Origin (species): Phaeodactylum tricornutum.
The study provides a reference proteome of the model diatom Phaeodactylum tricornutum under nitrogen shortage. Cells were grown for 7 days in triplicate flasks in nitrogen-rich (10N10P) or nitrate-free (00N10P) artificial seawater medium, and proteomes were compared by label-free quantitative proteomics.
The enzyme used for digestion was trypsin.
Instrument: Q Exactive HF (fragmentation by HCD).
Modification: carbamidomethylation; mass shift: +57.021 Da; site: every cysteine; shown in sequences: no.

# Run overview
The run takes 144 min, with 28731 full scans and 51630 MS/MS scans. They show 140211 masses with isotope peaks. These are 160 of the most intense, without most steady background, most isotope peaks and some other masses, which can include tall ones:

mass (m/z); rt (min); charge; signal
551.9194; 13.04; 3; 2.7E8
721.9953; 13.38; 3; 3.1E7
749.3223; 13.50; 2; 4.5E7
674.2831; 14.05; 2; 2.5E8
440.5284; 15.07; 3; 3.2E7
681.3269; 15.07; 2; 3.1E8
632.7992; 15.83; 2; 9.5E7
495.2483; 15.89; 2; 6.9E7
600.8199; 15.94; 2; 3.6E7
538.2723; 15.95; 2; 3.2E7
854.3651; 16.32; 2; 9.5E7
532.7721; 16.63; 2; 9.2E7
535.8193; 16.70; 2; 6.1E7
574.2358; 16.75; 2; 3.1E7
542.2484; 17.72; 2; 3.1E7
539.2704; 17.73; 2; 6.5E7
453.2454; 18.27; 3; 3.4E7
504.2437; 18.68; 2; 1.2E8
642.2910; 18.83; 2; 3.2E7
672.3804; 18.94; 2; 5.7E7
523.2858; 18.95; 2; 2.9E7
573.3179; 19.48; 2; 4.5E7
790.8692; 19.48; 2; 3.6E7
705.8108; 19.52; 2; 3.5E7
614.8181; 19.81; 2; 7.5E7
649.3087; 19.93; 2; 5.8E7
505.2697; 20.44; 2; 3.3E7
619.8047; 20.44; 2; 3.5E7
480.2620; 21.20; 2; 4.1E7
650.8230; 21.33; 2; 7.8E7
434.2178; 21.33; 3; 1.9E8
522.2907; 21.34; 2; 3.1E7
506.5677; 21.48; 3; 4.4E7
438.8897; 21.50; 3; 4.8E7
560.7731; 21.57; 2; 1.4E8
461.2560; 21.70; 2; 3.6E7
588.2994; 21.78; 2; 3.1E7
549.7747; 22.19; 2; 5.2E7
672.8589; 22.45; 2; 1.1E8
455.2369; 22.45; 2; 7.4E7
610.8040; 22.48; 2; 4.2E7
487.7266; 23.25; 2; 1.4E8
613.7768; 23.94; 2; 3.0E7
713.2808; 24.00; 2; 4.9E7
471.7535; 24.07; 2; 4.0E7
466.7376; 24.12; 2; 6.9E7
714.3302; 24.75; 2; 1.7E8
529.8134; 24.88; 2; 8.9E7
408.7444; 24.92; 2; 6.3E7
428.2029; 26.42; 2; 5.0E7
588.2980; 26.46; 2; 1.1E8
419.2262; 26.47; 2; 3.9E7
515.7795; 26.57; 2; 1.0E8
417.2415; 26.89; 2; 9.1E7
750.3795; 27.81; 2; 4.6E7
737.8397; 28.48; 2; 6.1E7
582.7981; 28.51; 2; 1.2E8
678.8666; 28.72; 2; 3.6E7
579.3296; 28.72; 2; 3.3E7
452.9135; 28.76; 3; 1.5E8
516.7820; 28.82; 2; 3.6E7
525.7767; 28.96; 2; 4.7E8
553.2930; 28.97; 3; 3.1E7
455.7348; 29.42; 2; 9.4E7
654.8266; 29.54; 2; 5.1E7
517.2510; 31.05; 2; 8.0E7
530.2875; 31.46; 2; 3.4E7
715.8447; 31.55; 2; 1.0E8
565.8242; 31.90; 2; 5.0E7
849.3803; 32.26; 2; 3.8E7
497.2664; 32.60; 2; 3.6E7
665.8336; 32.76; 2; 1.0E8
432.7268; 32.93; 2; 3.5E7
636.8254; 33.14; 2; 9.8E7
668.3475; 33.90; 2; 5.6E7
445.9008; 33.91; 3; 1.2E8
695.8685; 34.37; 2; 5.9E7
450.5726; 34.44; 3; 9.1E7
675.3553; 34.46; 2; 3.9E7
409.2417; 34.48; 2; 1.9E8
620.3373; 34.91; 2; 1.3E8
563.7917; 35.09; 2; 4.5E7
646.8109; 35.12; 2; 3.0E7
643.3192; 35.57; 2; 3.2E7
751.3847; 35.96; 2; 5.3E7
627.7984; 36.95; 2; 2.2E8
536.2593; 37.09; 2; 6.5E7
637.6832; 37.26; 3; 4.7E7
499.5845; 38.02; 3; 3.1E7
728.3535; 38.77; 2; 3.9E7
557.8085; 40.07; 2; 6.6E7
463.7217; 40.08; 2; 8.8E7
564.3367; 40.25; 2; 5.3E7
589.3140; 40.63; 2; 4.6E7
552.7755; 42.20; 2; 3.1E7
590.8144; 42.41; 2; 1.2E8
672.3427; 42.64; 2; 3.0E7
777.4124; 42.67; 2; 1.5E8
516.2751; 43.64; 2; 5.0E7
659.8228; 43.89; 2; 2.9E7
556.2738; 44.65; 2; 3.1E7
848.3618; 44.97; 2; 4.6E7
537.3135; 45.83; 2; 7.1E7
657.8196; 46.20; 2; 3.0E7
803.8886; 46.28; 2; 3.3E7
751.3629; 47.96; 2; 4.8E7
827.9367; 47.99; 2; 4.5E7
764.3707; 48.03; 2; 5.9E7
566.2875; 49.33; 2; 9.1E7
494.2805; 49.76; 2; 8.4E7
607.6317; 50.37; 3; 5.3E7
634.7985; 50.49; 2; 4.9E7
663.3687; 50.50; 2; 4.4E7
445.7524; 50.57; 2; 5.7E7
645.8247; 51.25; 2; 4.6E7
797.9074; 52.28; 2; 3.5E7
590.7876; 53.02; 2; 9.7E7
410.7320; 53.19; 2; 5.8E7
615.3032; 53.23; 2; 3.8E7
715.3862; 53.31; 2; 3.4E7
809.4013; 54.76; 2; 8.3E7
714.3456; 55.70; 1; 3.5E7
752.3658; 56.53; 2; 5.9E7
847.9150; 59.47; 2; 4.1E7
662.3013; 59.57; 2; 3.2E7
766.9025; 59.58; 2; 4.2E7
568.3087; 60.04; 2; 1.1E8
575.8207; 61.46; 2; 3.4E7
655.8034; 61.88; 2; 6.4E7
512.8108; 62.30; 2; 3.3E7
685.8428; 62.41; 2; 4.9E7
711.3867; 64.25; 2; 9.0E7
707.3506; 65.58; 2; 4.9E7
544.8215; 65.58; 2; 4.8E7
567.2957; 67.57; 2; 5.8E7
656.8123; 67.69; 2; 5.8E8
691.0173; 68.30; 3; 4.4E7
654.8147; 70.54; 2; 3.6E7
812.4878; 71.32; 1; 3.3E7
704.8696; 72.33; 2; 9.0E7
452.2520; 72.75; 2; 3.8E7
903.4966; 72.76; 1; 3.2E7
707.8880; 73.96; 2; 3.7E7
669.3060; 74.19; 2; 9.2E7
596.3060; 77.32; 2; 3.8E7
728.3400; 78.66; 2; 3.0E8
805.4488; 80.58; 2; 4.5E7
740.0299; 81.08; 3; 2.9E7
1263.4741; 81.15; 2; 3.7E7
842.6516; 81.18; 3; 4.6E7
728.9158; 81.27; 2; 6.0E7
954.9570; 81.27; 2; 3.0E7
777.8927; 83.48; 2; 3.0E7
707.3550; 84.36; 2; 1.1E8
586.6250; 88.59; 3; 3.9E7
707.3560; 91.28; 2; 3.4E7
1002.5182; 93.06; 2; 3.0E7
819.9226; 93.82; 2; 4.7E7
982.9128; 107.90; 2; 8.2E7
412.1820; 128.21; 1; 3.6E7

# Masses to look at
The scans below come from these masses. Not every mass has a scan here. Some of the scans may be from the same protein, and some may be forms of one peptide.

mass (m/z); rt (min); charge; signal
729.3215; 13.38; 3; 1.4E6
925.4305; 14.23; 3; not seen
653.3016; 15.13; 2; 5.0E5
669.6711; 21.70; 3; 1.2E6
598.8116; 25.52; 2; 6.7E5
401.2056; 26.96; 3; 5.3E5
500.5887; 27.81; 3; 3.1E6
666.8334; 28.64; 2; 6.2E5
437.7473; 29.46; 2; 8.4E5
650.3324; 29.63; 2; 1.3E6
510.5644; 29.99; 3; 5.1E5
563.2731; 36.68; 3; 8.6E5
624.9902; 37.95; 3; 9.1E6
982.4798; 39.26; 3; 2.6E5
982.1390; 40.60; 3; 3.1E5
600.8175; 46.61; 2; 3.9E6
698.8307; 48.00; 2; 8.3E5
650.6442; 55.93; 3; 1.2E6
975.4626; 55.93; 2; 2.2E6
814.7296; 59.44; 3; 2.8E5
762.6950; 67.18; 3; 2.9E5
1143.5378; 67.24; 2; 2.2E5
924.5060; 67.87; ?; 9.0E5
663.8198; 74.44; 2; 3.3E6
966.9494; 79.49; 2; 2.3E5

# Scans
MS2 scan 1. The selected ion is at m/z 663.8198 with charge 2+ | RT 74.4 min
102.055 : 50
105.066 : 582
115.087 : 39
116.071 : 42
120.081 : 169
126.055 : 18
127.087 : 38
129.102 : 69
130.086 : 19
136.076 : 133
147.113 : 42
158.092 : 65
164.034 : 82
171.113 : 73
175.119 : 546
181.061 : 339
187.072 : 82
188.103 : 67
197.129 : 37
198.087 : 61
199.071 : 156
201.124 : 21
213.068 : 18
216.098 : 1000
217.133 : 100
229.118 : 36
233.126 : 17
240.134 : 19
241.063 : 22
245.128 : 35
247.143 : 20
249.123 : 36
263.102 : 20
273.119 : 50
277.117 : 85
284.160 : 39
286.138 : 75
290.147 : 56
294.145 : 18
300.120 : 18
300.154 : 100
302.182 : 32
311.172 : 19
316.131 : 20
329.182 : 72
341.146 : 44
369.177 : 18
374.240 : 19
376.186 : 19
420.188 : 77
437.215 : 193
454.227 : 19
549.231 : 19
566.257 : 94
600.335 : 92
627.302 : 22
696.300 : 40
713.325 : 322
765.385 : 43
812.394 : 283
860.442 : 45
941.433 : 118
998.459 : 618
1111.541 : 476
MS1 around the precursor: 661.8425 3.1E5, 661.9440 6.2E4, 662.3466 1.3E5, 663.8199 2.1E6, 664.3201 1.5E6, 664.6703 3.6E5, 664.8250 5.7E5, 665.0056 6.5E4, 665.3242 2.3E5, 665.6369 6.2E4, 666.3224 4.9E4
Assigned peaks: 102.055 = E immonium, 120.081 = F immonium, 158.092 = y1-NH3, 171.113 = int. LG, 175.119 = y1, 187.072 = int. GE, 188.103 = a2, 198.087 = b2-H2O, 199.071 = b2-NH3, 201.124 = int. EV-CO, 216.098 = b2, 229.118 = int. EV, 247.143 = int. VF, 249.123 = int. FE-CO, 263.102 = int. FD, 273.119 = y2-NH3, 277.117 = int. FE, 286.138 = int. GEV, 290.147 = y2, 300.154 = int. LGE, 311.172 = b3-H2O, 329.182 = b3, 369.177 = b4-NH3, 376.186 = int. EVF, 420.188 = y3-NH3, 437.215 = y3, 549.231 = y4-NH3, 566.257 = y4, 696.300 = y5-NH3, 713.325 = y5, 812.394 = y6, 941.433 = y7, 998.459 = y8, 1111.541 = y9
Peptide candidates:
  SQLGEVFEFDR - 99%
Protein: Photosystem II CP47 reaction center protein (psbB, A0A6B9XNA4)

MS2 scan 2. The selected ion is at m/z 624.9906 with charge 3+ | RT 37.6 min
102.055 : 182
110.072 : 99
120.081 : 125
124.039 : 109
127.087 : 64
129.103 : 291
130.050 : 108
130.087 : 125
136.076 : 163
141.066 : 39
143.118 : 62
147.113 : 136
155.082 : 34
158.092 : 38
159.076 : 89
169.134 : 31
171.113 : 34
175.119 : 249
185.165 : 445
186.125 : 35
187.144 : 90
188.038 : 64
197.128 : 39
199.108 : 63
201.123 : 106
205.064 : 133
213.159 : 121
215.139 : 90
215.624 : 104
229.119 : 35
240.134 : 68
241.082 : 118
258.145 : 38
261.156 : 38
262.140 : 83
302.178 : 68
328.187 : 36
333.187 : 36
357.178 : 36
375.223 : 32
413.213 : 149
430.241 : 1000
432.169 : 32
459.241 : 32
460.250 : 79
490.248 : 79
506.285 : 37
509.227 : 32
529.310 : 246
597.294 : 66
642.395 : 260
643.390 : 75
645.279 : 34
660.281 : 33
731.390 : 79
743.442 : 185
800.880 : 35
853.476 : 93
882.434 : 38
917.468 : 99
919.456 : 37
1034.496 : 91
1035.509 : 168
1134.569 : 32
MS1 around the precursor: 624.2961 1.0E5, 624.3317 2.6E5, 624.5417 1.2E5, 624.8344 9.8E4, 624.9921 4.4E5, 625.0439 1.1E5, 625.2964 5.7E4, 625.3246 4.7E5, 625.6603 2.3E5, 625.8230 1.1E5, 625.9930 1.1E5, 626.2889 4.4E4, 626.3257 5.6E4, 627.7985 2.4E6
Assigned peaks: no ion series assigned
Peptide candidates: no confident match
Part of the spectrum fits: IVDSTGALDIDK/2 at m/z 623.83, with 147.113 = y1, 213.159 = b2, 262.140 = y2, 328.187 = b3, 375.223 = y3, 490.248 = y4, 731.390 = y7, 1034.496 = y10

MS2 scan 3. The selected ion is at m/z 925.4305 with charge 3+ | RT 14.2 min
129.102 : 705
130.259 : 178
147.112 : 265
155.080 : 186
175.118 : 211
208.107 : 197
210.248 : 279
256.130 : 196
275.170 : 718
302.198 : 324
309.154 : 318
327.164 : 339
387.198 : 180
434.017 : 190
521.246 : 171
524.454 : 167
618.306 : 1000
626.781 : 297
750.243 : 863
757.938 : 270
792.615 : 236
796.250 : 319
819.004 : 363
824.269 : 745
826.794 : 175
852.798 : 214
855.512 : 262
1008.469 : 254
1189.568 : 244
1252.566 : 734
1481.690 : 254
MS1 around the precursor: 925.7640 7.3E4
Assigned peaks: no ion series assigned
Peptide candidates: not identified

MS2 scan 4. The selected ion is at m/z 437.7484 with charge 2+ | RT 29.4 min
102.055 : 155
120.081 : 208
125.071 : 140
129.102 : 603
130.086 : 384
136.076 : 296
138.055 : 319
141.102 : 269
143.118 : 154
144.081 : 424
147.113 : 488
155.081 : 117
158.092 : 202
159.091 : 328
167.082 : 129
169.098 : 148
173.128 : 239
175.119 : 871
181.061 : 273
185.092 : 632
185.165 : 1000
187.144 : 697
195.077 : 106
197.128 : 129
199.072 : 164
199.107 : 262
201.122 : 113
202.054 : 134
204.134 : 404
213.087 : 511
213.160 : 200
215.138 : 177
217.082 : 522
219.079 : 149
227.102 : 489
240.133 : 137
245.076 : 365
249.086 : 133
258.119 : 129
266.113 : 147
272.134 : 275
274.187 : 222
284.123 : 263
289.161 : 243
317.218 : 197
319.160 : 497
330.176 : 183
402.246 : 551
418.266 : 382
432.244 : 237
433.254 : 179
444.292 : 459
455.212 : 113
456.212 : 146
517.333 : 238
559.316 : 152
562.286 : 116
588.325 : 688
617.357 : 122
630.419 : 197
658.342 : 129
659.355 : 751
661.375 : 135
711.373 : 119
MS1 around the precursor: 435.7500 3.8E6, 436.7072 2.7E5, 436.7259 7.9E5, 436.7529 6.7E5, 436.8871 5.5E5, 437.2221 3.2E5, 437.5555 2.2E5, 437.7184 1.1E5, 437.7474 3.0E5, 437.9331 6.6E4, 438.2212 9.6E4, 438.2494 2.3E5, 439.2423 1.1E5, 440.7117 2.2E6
Assigned peaks: 102.055 = E immonium, 129.102 = y1-H2O, 130.086 = y1-NH3, 147.113 = y1, 201.122 = y4-NH3++, 217.082 = a2, 245.076 = b2, 317.218 = y3, 418.266 = y4, 517.333 = y5, 630.419 = y6
Peptide candidates:
  DEIVTGLK - 90%
Protein: Uncharacterized protein (PHATRDRAFT_45990, B7FZE8)

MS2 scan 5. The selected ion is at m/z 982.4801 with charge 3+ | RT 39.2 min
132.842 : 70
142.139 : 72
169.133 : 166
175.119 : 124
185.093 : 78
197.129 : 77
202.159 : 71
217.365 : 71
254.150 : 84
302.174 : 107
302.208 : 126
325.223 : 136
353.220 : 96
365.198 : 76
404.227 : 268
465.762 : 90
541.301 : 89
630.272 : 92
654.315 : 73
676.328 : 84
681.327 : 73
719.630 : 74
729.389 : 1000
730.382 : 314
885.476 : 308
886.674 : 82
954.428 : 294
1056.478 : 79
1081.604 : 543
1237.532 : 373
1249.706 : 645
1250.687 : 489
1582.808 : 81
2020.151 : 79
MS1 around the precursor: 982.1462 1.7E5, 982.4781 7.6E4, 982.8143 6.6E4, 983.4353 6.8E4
Assigned peaks: 169.133 = int. PV-CO, 175.119 = y1, 185.093 = b2-H2O, 197.129 = int. PV, 254.150 = int. PVG, 353.220 = int. PVGV, 365.198 = y6++, 404.227 = y3, 541.301 = y10++, 729.389 = y6, 885.476 = y8, 954.428 = b11, 1081.604 = y10, 1249.706 = y12
Peptide candidates:
  TTEGGGVHGGTPGANENGTPAPVGVPLDQTR at M+2 - 50%
  TTEGGGVHGGTPGANEN[Deamidated]GTPAPVGVPLDQTR at M+1 - 5%
  anything else - 45%
A deamidated peptide is hard to tell from a heavier isotope of the unmodified one.
Protein: Uncharacterized protein (PHATRDRAFT_45990, B7FZE8), if the peptide is right

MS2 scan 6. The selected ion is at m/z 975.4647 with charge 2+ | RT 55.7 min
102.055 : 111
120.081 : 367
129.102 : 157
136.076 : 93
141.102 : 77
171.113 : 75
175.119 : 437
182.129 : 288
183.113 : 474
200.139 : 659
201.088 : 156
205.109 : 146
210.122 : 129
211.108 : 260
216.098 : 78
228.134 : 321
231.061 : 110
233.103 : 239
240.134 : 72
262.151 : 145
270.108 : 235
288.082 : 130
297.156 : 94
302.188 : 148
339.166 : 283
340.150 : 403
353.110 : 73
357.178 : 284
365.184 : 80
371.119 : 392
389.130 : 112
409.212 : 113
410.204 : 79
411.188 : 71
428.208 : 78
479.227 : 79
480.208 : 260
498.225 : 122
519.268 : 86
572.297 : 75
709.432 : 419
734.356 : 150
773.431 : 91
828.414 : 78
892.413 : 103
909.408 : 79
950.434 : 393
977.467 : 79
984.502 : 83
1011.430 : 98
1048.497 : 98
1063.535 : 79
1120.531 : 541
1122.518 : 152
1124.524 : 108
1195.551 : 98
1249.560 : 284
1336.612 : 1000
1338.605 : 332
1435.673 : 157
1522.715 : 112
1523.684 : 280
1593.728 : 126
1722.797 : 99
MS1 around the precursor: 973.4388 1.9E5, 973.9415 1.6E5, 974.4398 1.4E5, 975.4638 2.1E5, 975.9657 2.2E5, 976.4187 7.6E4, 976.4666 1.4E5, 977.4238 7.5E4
Assigned peaks: 102.055 = E immonium, 171.113 = int. GL, 175.119 = y1, 200.139 = a2, 201.088 = int. EA, 210.122 = b2-H2O, 211.108 = b2-NH3, 216.098 = int. SQ, 228.134 = b2, 262.151 = y2, 339.166 = b3-H2O, 340.150 = b3-NH3, 357.178 = b3, 410.204 = b4-H2O, 411.188 = b4-NH3, 498.225 = b5-NH3, 519.268 = y4, 734.356 = y6, 950.434 = y8, 1120.531 = y10, 1336.612 = y12, 1435.673 = y13, 1522.715 = y14, 1722.797 = y16
Peptide candidates:
  QVEASVSEGLSESQAWSR - 99%
Protein: Photosystem II CP47 reaction center protein (psbB, A0A6B9XNA4)

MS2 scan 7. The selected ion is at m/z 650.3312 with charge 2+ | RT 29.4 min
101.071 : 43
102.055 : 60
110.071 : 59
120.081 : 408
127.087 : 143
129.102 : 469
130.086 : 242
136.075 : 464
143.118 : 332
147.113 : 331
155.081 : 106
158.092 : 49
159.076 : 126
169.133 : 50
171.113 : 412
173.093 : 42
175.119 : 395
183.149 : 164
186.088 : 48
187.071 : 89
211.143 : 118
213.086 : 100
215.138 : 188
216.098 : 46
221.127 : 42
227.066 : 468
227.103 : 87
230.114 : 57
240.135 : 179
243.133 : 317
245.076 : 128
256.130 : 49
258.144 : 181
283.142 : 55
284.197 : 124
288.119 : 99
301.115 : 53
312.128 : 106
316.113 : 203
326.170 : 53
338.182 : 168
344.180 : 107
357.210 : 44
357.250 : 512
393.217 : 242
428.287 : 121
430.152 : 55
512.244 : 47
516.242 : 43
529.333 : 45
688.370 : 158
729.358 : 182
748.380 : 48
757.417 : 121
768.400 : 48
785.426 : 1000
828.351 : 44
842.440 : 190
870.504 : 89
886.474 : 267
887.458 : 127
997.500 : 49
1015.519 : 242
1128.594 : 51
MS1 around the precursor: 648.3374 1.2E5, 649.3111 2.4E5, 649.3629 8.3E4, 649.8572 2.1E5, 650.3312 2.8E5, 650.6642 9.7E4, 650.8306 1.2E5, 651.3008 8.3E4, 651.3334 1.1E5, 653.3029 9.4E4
Assigned peaks: 102.055 = a1, 129.102 = y1-H2O, 130.086 = y1-NH3, 147.113 = y1, 227.066 = b2-H2O, 245.076 = b2, 288.119 = a3, 301.115 = int. DAN, 316.113 = b3, 357.250 = y3, 428.287 = y4, 430.152 = b4, 529.333 = y5, 757.417 = y7, 870.504 = y8
Peptide candidates:
  [Acetyl]-SDANINNTAPIK - 99%
Protein: CS domain-containing protein (PHATRDRAFT_42757, B7FPF4)

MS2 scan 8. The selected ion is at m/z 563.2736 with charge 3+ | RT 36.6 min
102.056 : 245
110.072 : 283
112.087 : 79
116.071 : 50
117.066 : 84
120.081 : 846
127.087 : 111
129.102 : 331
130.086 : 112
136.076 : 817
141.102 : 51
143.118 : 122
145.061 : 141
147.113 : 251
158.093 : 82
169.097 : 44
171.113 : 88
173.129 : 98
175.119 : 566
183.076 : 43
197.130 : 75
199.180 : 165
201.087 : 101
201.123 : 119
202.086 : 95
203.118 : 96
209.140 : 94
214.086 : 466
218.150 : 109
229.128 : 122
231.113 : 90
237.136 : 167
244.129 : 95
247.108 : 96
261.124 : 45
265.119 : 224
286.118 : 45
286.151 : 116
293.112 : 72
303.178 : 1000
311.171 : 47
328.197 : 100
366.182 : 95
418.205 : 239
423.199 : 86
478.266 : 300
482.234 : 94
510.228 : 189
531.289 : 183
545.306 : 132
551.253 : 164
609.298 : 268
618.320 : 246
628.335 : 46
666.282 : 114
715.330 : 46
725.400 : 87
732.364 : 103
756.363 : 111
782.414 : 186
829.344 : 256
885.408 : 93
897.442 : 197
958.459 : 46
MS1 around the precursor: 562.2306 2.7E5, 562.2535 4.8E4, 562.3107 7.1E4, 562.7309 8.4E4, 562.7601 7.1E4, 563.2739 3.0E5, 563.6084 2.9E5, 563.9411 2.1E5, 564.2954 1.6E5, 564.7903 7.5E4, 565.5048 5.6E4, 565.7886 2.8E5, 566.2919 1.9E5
Assigned peaks: 102.056 = E immonium, 110.072 = H immonium, 112.087 = R-NH3 immonium, 117.066 = a2, 120.081 = F immonium, 145.061 = b2, 158.093 = y1-NH3, 173.129 = int. SL-CO, 175.119 = y1, 183.076 = int. EA-H2O, 201.087 = int. EA, 201.123 = int. SL, 209.140 = int. VH-CO, 237.136 = int. VH, 286.151 = y2-NH3, 303.178 = y2, 418.205 = y3, 423.199 = int. GEVH, 482.234 = a5, 510.228 = b5, 531.289 = y4, 609.298 = b6, 618.320 = y5, 715.330 = y6-NH3, 732.364 = y6, 756.363 = b7, 885.408 = b8
Peptide candidates:
  SGEVHVFEANSLDQR - 99%
Protein: Uncharacterized protein (PHATRDRAFT_45990, B7FZE8)

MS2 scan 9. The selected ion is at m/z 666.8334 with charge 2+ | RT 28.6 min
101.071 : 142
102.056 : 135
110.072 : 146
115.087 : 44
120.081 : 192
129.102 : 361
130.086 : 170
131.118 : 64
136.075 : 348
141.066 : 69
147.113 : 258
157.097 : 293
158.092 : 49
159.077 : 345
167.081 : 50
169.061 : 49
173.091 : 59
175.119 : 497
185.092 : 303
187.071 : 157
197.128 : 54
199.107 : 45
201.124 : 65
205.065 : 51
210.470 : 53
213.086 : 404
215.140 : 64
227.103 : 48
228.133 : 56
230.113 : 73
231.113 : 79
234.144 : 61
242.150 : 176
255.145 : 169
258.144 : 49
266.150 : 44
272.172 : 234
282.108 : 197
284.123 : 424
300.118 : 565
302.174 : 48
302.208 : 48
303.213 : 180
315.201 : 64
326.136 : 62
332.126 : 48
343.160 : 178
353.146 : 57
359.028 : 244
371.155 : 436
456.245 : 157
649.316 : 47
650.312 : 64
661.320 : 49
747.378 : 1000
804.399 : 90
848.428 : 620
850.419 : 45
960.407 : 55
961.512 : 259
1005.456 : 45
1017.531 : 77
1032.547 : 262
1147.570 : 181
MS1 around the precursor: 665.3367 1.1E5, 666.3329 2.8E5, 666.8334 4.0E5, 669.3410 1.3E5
Assigned peaks: 101.071 = Q immonium, 136.075 = Y immonium, 157.097 = a2, 158.092 = y1-NH3, 159.077 = int. DA-CO, 167.081 = b2-H2O, 175.119 = y1, 185.092 = b2, 187.071 = int. DA, 197.128 = int. LT-H2O, 199.107 = int. TP, 213.086 = int. PD, 215.140 = int. LT, 255.145 = y2-NH3, 272.172 = y2, 282.108 = b3-H2O, 284.123 = int. PDA, 300.118 = b3, 343.160 = a4, 353.146 = b4-H2O, 371.155 = b4, 747.378 = y6, 848.428 = y7, 961.512 = y8, 1032.547 = y9, 1147.570 = y10
Peptide candidates:
  SPDALTPYQSPR at M+1 - 99%
Protein: a variant or close relative of Uncharacterized protein (PHATRDRAFT_45990, B7FZE8)

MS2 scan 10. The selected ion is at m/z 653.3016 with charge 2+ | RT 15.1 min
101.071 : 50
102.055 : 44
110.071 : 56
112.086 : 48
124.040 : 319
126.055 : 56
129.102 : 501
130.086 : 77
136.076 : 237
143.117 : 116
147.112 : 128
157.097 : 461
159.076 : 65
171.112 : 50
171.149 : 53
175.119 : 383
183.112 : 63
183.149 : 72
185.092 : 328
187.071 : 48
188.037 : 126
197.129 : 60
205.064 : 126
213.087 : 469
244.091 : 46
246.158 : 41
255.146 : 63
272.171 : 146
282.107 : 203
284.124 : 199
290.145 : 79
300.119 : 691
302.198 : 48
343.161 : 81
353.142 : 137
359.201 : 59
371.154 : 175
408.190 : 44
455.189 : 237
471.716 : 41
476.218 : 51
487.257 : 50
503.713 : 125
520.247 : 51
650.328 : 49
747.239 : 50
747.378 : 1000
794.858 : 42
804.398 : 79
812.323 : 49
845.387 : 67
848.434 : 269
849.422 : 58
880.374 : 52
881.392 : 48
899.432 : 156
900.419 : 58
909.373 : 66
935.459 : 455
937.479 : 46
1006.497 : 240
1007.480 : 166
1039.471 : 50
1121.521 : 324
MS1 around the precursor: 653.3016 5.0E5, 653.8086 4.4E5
Assigned peaks: 101.071 = Q immonium, 112.086 = R-NH3 immonium, 136.076 = Y immonium, 157.097 = a2, 159.076 = int. AS, 175.119 = y1, 185.092 = b2, 187.071 = int. DA, 213.087 = int. PD, 255.146 = y2-NH3, 272.171 = y2, 282.107 = b3-H2O, 284.124 = int. PDA, 300.119 = b3, 343.161 = a4, 353.142 = b4-H2O, 359.201 = y3, 371.154 = b4, 487.257 = y4, 650.328 = y5, 747.378 = y6, 848.434 = y7, 935.459 = y8, 1006.497 = y9, 1121.521 = y10
Peptide candidates:
  SPDASTPYQSPR - 90%
Protein: Uncharacterized protein (PHATRDRAFT_45990, B7FZE8)

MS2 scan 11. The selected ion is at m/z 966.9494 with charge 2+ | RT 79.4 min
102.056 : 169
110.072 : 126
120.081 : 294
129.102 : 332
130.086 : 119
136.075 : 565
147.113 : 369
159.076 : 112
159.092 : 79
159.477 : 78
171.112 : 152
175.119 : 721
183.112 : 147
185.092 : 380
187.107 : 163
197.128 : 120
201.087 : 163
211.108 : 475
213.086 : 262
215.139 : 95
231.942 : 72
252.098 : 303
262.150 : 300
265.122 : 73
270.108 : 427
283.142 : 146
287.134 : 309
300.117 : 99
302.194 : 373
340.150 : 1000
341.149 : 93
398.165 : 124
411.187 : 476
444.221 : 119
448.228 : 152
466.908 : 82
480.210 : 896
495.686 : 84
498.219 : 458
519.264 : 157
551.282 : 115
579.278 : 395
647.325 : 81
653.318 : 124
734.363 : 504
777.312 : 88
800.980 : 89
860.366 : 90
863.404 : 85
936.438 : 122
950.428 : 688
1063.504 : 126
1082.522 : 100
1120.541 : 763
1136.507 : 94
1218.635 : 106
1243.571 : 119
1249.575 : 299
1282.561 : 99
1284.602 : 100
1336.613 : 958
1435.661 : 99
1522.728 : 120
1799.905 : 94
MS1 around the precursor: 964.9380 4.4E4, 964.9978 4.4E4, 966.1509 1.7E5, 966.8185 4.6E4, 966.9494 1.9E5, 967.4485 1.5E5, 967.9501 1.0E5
Against scan 6, the neutral mass is about 17.03 Da lighter. Recurring here: scan 6's y2, y4, y6, y8, y10, y12, y13 and y14. Shifted by that mass: scan 6's b2 to 211.108, b3 to 340.150.
Assigned peaks: 102.056 = E immonium, 159.076 = int. AS, 159.092 = W immonium, 171.112 = int. GL, 175.119 = y1, 183.112 = a2, 187.107 = int. SV, 201.087 = int. EA, 211.108 = b2, 262.150 = y2, 287.134 = int. SQA, 340.150 = b3, 411.187 = b4, 448.228 = y3, 480.210 = b5-H2O, 498.219 = b5, 519.264 = y4, 579.278 = b6-H2O, 647.325 = y5, 734.363 = y6, 863.404 = y7, 950.428 = y8, 1063.504 = y9, 1120.541 = y10, 1249.575 = y11, 1336.613 = y12, 1435.661 = y13, 1522.728 = y14
Peptide candidates:
  [Gln->pyro-Glu]-QVEASVSEGLSESQAWSR - 99%
Protein: Photosystem II CP47 reaction center protein (psbB, A0A6B9XNA4)

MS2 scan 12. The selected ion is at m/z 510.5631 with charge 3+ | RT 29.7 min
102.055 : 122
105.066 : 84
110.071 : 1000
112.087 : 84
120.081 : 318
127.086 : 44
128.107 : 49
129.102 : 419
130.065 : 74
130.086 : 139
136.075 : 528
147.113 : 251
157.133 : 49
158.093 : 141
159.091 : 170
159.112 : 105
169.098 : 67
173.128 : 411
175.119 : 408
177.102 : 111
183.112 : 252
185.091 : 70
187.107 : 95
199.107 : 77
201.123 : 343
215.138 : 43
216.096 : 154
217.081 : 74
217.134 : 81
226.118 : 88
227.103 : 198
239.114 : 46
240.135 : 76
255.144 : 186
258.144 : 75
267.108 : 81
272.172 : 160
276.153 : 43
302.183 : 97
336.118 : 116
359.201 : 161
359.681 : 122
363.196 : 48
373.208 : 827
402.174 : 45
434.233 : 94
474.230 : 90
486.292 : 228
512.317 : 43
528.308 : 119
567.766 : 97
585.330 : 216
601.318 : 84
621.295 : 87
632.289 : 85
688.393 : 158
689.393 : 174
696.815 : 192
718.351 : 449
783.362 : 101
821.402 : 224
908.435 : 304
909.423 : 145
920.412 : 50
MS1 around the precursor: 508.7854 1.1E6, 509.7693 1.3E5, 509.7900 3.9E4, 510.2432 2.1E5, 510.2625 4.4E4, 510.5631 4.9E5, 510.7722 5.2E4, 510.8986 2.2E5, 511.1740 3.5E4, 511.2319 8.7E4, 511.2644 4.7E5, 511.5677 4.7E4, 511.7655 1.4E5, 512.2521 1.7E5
Assigned peaks: 102.055 = E immonium, 110.071 = H immonium, 112.087 = R-NH3 immonium, 120.081 = F immonium, 158.093 = y1-NH3, 159.091 = W immonium, 175.119 = y1, 239.114 = a2, 255.144 = y2-NH3, 267.108 = b2, 272.172 = y2, 567.766 = y8++, 632.289 = y9++, 696.815 = y10++
Peptide candidates:
  HEEDREEFWPR - 99%
Protein: CS domain-containing protein (PHATRDRAFT_42757, B7FPF4)
Likely also present: LSGYDLPEK/2 at m/z 511.26, with 147.113 = y1, 201.123 = b2, 258.144 = b3, 276.153 = y2, 373.208 = y3, 486.292 = y4, 601.318 = y5, 821.402 = y7, 908.435 = y8

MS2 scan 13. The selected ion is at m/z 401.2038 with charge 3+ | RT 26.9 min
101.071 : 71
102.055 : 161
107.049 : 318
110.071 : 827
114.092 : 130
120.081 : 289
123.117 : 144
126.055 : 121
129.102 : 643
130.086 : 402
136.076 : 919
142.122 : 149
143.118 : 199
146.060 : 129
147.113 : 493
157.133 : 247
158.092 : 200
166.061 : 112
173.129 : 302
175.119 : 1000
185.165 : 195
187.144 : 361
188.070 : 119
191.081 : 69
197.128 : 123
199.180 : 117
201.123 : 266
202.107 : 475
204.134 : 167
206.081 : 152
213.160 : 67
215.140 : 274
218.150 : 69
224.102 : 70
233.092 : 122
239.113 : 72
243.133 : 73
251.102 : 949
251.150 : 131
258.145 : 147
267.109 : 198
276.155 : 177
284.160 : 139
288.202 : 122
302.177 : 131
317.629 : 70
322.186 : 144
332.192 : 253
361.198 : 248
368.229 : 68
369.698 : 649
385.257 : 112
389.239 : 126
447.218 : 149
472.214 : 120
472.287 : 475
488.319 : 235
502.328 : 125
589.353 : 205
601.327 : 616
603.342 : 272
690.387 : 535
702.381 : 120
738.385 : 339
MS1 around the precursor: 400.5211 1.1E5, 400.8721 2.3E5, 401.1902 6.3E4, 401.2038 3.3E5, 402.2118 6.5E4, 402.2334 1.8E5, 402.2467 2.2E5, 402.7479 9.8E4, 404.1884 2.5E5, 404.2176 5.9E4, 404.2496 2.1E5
Assigned peaks: 102.055 = E immonium, 110.071 = H immonium, 136.076 = Y immonium, 158.092 = y1-NH3, 175.119 = y1, 251.102 = a2, 288.202 = y2, 322.186 = int. AIH, 368.229 = y3-NH3, 369.698 = y6++, 385.257 = y3, 472.287 = y4, 601.327 = y5, 738.385 = y6
Peptide candidates:
  DYAIHESPIR at M+1 - 99%
Protein: Uncharacterized protein (PHATRDRAFT_45990, B7FZE8)

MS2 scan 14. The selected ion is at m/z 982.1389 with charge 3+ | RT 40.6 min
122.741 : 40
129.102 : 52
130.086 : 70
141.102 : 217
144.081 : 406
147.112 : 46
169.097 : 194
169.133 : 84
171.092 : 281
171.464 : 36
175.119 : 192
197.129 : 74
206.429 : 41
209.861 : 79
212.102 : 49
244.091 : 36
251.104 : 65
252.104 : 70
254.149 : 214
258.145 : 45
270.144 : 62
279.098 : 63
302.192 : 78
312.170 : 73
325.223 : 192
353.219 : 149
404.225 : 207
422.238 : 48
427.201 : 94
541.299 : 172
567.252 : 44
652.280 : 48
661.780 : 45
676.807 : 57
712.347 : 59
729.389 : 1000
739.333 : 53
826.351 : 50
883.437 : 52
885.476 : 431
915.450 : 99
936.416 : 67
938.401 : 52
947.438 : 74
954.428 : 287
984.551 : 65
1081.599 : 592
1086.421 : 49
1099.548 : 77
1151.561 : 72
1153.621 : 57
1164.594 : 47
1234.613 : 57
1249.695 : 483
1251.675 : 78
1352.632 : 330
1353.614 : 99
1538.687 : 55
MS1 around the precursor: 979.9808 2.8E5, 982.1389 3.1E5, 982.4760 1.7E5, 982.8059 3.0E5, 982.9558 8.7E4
Assigned peaks: 141.102 = int. PA-CO, 169.097 = int. PA, 169.133 = int. PV-CO, 175.119 = y1, 197.129 = int. PV, 244.091 = int. NE, 254.149 = int. PVG, 270.144 = int. TPA, 353.219 = int. PVGV, 404.225 = y3, 422.238 = int. PAPVG, 427.201 = b10++, 541.299 = y10++, 729.389 = y6, 739.333 = b8, 883.437 = y17++, 885.476 = y8, 936.416 = b11-H2O, 954.428 = b11, 984.551 = y9, 1081.599 = y10, 1249.695 = y12
Peptide candidates:
  TTEGGGVHGGTPGANEN[Deamidated]GTPAPVGVPLDQTR - 75%
  TTEGGGVHGGTPGAN[Deamidated]ENGTPAPVGVPLDQTR - 10%
Protein: Uncharacterized protein (PHATRDRAFT_45990, B7FZE8)

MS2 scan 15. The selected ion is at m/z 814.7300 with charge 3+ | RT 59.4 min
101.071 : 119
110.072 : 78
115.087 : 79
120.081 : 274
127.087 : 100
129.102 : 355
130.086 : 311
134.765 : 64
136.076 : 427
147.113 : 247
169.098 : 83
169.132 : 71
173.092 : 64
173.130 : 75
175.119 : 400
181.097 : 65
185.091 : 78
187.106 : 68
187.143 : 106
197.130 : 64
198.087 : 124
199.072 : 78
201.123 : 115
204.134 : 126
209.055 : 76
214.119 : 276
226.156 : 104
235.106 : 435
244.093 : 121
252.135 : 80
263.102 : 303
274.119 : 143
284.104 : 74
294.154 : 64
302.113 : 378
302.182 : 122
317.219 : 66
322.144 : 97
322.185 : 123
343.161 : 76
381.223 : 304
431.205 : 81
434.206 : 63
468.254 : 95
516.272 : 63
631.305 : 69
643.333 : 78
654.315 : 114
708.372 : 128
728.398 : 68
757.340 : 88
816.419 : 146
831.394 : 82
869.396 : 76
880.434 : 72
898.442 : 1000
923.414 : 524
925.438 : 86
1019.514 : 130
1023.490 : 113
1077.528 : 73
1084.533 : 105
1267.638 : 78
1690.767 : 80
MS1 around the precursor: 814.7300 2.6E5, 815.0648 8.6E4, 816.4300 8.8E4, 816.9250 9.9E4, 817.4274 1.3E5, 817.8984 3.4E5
Assigned peaks: 101.071 = Q immonium, 110.072 = H immonium, 120.081 = F immonium, 129.102 = y1-H2O, 130.086 = y1-NH3, 147.113 = y1, 214.119 = b2, 343.161 = b3, 381.223 = y3, 468.254 = y4, 654.315 = y6, 869.396 = b8-H2O, 880.434 = y8-H2O, 898.442 = y8, 1084.533 = y10
Peptide candidates:
  VNETNESIETIQSVPFGESPHK - 90%
Protein: Uncharacterized protein (PHATRDRAFT_45990, B7FZE8)

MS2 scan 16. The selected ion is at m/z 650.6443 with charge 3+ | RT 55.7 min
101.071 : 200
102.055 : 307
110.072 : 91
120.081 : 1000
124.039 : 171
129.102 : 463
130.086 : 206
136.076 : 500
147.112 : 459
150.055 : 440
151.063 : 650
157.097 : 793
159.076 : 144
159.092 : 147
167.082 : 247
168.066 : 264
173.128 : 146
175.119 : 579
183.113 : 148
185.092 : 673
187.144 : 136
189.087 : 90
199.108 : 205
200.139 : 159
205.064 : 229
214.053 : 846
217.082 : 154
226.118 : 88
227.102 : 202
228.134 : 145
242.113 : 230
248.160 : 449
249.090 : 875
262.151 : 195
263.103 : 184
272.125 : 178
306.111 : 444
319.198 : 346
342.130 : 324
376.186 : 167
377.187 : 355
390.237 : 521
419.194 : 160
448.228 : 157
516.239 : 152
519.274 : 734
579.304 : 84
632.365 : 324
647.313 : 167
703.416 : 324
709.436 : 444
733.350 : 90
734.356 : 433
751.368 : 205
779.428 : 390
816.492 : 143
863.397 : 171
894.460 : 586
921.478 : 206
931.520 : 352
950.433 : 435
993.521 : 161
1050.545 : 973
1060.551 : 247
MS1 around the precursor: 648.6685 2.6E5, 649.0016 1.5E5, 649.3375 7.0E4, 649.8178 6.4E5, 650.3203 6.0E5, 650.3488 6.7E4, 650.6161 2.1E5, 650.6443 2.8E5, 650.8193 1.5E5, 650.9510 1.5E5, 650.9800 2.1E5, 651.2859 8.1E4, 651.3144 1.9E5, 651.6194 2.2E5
The same neutral mass as scan 6, at another charge and at about the same time. The peaks in common include scan 6's b2, y1, y2, y4, y6 and y8.
Assigned peaks: 101.071 = a1, 102.055 = E immonium, 159.092 = W immonium, 175.119 = y1, 200.139 = a2, 228.134 = b2, 262.151 = y2, 448.228 = y3, 519.274 = y4, 734.356 = y6, 863.397 = y7, 950.433 = y8
Peptide candidates:
  QVEASVSEGLSESQAWSR - 90%
Protein: Photosystem II CP47 reaction center protein (psbB, A0A6B9XNA4)
Likely also present: TM[Oxidation]GVDFIEAATK/2 at m/z 649.82, with 147.112 = y1, 248.160 = y2, 249.090 = b2, 306.111 = b3, 319.198 = y3, 390.237 = y4, 632.365 = y6, 779.428 = y7, 894.460 = y8, 993.521 = y9, 1050.545 = y10

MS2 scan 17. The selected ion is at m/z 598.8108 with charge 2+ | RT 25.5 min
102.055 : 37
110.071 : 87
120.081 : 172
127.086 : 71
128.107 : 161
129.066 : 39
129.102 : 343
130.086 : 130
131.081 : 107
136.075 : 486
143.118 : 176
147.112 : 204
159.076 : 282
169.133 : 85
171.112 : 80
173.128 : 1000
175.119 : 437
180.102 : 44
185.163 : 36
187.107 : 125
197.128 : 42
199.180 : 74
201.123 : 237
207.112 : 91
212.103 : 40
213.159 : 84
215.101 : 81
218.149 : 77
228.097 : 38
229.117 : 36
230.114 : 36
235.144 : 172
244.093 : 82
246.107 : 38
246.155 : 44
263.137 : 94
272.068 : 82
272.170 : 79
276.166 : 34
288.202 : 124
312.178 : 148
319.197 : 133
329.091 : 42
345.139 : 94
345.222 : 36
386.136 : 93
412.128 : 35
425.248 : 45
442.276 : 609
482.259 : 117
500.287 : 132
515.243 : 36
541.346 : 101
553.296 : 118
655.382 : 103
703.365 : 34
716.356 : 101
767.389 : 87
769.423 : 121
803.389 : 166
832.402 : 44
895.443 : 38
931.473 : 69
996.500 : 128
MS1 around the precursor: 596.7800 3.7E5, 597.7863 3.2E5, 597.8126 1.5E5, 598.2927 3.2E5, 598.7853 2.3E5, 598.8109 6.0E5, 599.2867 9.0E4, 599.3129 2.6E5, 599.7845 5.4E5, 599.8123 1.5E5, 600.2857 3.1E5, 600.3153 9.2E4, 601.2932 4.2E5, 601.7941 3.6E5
Assigned peaks: 129.102 = y1-H2O, 130.086 = y1-NH3, 136.075 = Y immonium, 147.112 = y1, 173.128 = a2, 201.123 = b2, 212.103 = int. TGA-H2O, 218.149 = y2, 230.114 = int. TGA, 244.093 = int. GAD, 319.197 = y3, 345.139 = int. TGAD, 482.259 = y4, 553.296 = y5, 767.389 = y7, 895.443 = y9, 996.500 = y10
Peptide candidates:
  SITGADVAYTAK - 99%
Protein: Uncharacterized protein (PHATRDRAFT_45990, B7FZE8)

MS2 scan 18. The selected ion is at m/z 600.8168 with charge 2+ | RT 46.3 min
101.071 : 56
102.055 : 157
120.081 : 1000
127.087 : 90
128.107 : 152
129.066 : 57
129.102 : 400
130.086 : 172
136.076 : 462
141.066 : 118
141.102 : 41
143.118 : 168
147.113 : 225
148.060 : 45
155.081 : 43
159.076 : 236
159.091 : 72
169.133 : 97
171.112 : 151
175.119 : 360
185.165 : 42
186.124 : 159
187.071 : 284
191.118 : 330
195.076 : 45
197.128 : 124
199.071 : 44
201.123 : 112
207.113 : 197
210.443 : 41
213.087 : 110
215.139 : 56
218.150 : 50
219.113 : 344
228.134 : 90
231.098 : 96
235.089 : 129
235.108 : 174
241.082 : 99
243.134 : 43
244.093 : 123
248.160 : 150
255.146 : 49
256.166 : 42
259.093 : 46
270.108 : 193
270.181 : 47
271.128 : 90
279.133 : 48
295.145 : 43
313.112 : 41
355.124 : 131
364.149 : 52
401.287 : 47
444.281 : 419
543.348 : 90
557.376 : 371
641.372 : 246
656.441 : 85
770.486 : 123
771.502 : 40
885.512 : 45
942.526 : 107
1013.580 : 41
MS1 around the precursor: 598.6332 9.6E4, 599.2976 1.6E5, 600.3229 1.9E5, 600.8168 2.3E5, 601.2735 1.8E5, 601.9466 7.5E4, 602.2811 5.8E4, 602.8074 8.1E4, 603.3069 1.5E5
Assigned peaks: 102.055 = a1, 129.102 = y1-H2O, 130.086 = y1-NH3, 147.113 = y1, 159.091 = W immonium, 231.098 = a2, 241.082 = b2-H2O, 248.160 = y2, 259.093 = b2, 355.124 = b3-H2O, 444.281 = y4, 543.348 = y5
Peptide candidates:
  EENVWVPVTK - 99%
Protein: Small ribosomal subunit protein uS5 (PTTT1_LOCUS50395, A0A8J9TYP1)

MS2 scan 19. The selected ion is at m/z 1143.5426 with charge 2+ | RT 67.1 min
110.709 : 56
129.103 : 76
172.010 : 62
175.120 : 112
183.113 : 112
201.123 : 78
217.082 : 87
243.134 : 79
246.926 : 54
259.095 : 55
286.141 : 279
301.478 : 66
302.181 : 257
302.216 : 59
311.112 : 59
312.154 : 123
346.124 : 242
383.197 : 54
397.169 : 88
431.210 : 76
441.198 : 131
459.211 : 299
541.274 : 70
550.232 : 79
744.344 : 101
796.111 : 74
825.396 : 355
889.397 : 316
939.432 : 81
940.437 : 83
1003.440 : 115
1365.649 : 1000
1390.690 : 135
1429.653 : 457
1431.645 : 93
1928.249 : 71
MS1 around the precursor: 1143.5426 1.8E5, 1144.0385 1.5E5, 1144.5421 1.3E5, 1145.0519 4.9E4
Assigned peaks: 175.120 = y1, 183.113 = b2-H2O, 201.123 = b2, 286.141 = int. LGD, 312.154 = b3-H2O, 346.124 = int. SEE, 441.198 = b4-H2O, 459.211 = b4, 744.344 = b7, 825.396 = y7-CH4SO, 889.397 = y7, 1003.440 = y8, 1365.649 = y12-CH4SO, 1429.653 = y12
Peptide candidates:
  LSEELGDLPSLENPNQNM[Oxidation]NR - 90%
Protein: Uncharacterized protein (PHATRDRAFT_45990, B7FZE8)

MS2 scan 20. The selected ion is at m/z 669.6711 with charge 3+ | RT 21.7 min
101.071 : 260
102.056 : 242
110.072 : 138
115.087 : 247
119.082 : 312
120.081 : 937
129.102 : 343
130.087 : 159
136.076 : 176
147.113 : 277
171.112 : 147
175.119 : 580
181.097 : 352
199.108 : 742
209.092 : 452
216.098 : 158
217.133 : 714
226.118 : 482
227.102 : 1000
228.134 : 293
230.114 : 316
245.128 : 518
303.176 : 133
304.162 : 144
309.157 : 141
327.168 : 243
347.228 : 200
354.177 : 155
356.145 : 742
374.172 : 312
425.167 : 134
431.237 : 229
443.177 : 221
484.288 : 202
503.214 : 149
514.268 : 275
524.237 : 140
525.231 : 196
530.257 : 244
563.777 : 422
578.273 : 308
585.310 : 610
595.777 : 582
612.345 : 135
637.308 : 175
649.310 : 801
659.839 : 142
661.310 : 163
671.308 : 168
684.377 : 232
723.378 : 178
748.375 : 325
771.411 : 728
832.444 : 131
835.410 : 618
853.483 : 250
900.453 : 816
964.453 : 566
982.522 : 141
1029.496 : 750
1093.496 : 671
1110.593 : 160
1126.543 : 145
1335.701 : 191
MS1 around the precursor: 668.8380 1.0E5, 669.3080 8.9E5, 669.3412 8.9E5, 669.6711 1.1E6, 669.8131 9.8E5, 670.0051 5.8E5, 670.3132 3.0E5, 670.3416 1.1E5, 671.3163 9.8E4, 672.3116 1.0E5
Assigned peaks: 101.071 = Q immonium, 102.056 = a1, 110.072 = H immonium, 129.102 = y1-H2O, 130.087 = y1-NH3, 147.113 = y1, 199.108 = a2, 209.092 = b2-H2O, 227.102 = b2, 309.157 = int. PTQ-H2O, 327.168 = int. PTQ, 347.228 = y3, 354.177 = int. QPQ, 484.288 = y4, 525.231 = b5-H2O, 612.345 = y5, 659.839 = y11-NH3++, 723.378 = y6-NH3, 853.483 = y7, 982.522 = y8, 1110.593 = y9, 1335.701 = y11
Peptide candidates:
  EPTQSQPQQELQQHSLK at M+1 - 99%
Protein: Uncharacterized protein (PHATRDRAFT_45990, B7FZE8)

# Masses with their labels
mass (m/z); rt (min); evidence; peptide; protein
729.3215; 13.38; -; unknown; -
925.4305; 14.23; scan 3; unknown; -
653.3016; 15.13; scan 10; SPDASTPYQSPR; Uncharacterized protein (B7FZE8)
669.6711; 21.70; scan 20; EPTQSQPQQELQQHSLK at M+1; Uncharacterized protein (B7FZE8)
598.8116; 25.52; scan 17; SITGADVAYTAK; Uncharacterized protein (B7FZE8)
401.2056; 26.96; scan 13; DYAIHESPIR at M+1; Uncharacterized protein (B7FZE8)
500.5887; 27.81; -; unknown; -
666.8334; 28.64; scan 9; SPDALTPYQSPR at M+1; a variant or close relative of Uncharacterized protein (B7FZE8)
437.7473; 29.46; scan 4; DEIVTGLK; Uncharacterized protein (B7FZE8)
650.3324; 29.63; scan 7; [Acetyl]-SDANINNTAPIK; CS domain-containing protein (B7FPF4)
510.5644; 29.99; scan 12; HEEDREEFWPR; CS domain-containing protein (B7FPF4)
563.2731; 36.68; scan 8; SGEVHVFEANSLDQR; Uncharacterized protein (B7FZE8)
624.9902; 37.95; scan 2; unknown; -
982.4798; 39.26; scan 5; TTEGGGVHGGTPGANENGTPAPVGVPLDQTR at M+2 (uncertain); Uncharacterized protein (B7FZE8), if the peptide is right
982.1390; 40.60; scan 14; TTEGGGVHGGTPGANEN[Deamidated]GTPAPVGVPLDQTR (uncertain); Uncharacterized protein (B7FZE8)
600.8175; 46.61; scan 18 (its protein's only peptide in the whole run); EENVWVPVTK; Small ribosomal subunit protein uS5 (A0A8J9TYP1) (rests on one peptide)
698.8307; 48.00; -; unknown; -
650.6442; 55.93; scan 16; QVEASVSEGLSESQAWSR; psbB
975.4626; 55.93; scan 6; QVEASVSEGLSESQAWSR; psbB
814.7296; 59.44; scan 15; VNETNESIETIQSVPFGESPHK; Uncharacterized protein (B7FZE8)
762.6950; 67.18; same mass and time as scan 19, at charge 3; LSEELGDLPSLENPNQNM[Oxidation]NR; Uncharacterized protein (B7FZE8)
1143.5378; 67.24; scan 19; LSEELGDLPSLENPNQNM[Oxidation]NR; Uncharacterized protein (B7FZE8)
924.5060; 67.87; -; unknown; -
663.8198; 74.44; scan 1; SQLGEVFEFDR; psbB
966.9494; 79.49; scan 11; [Gln->pyro-Glu]-QVEASVSEGLSESQAWSR; psbB

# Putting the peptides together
- Scans 1, 6, 11 and 16: 2 peptides of Photosystem II CP47 reaction center protein (psbB, A0A6B9XNA4). These scans cover residues 287-304 and 424-434 of its 509 residues.
- Scans 4, 8, 9, 10, 13, 14, 15, 17, 19 and 20: 10 peptides of Uncharacterized protein (PHATRDRAFT_45990, B7FZE8) or of its close relatives. Scan 5 may belong here too.
- Scans 7 and 12: 2 peptides of CS domain-containing protein (PHATRDRAFT_42757, B7FPF4). These scans cover residues 2-13 and 84-94 of its 208 residues.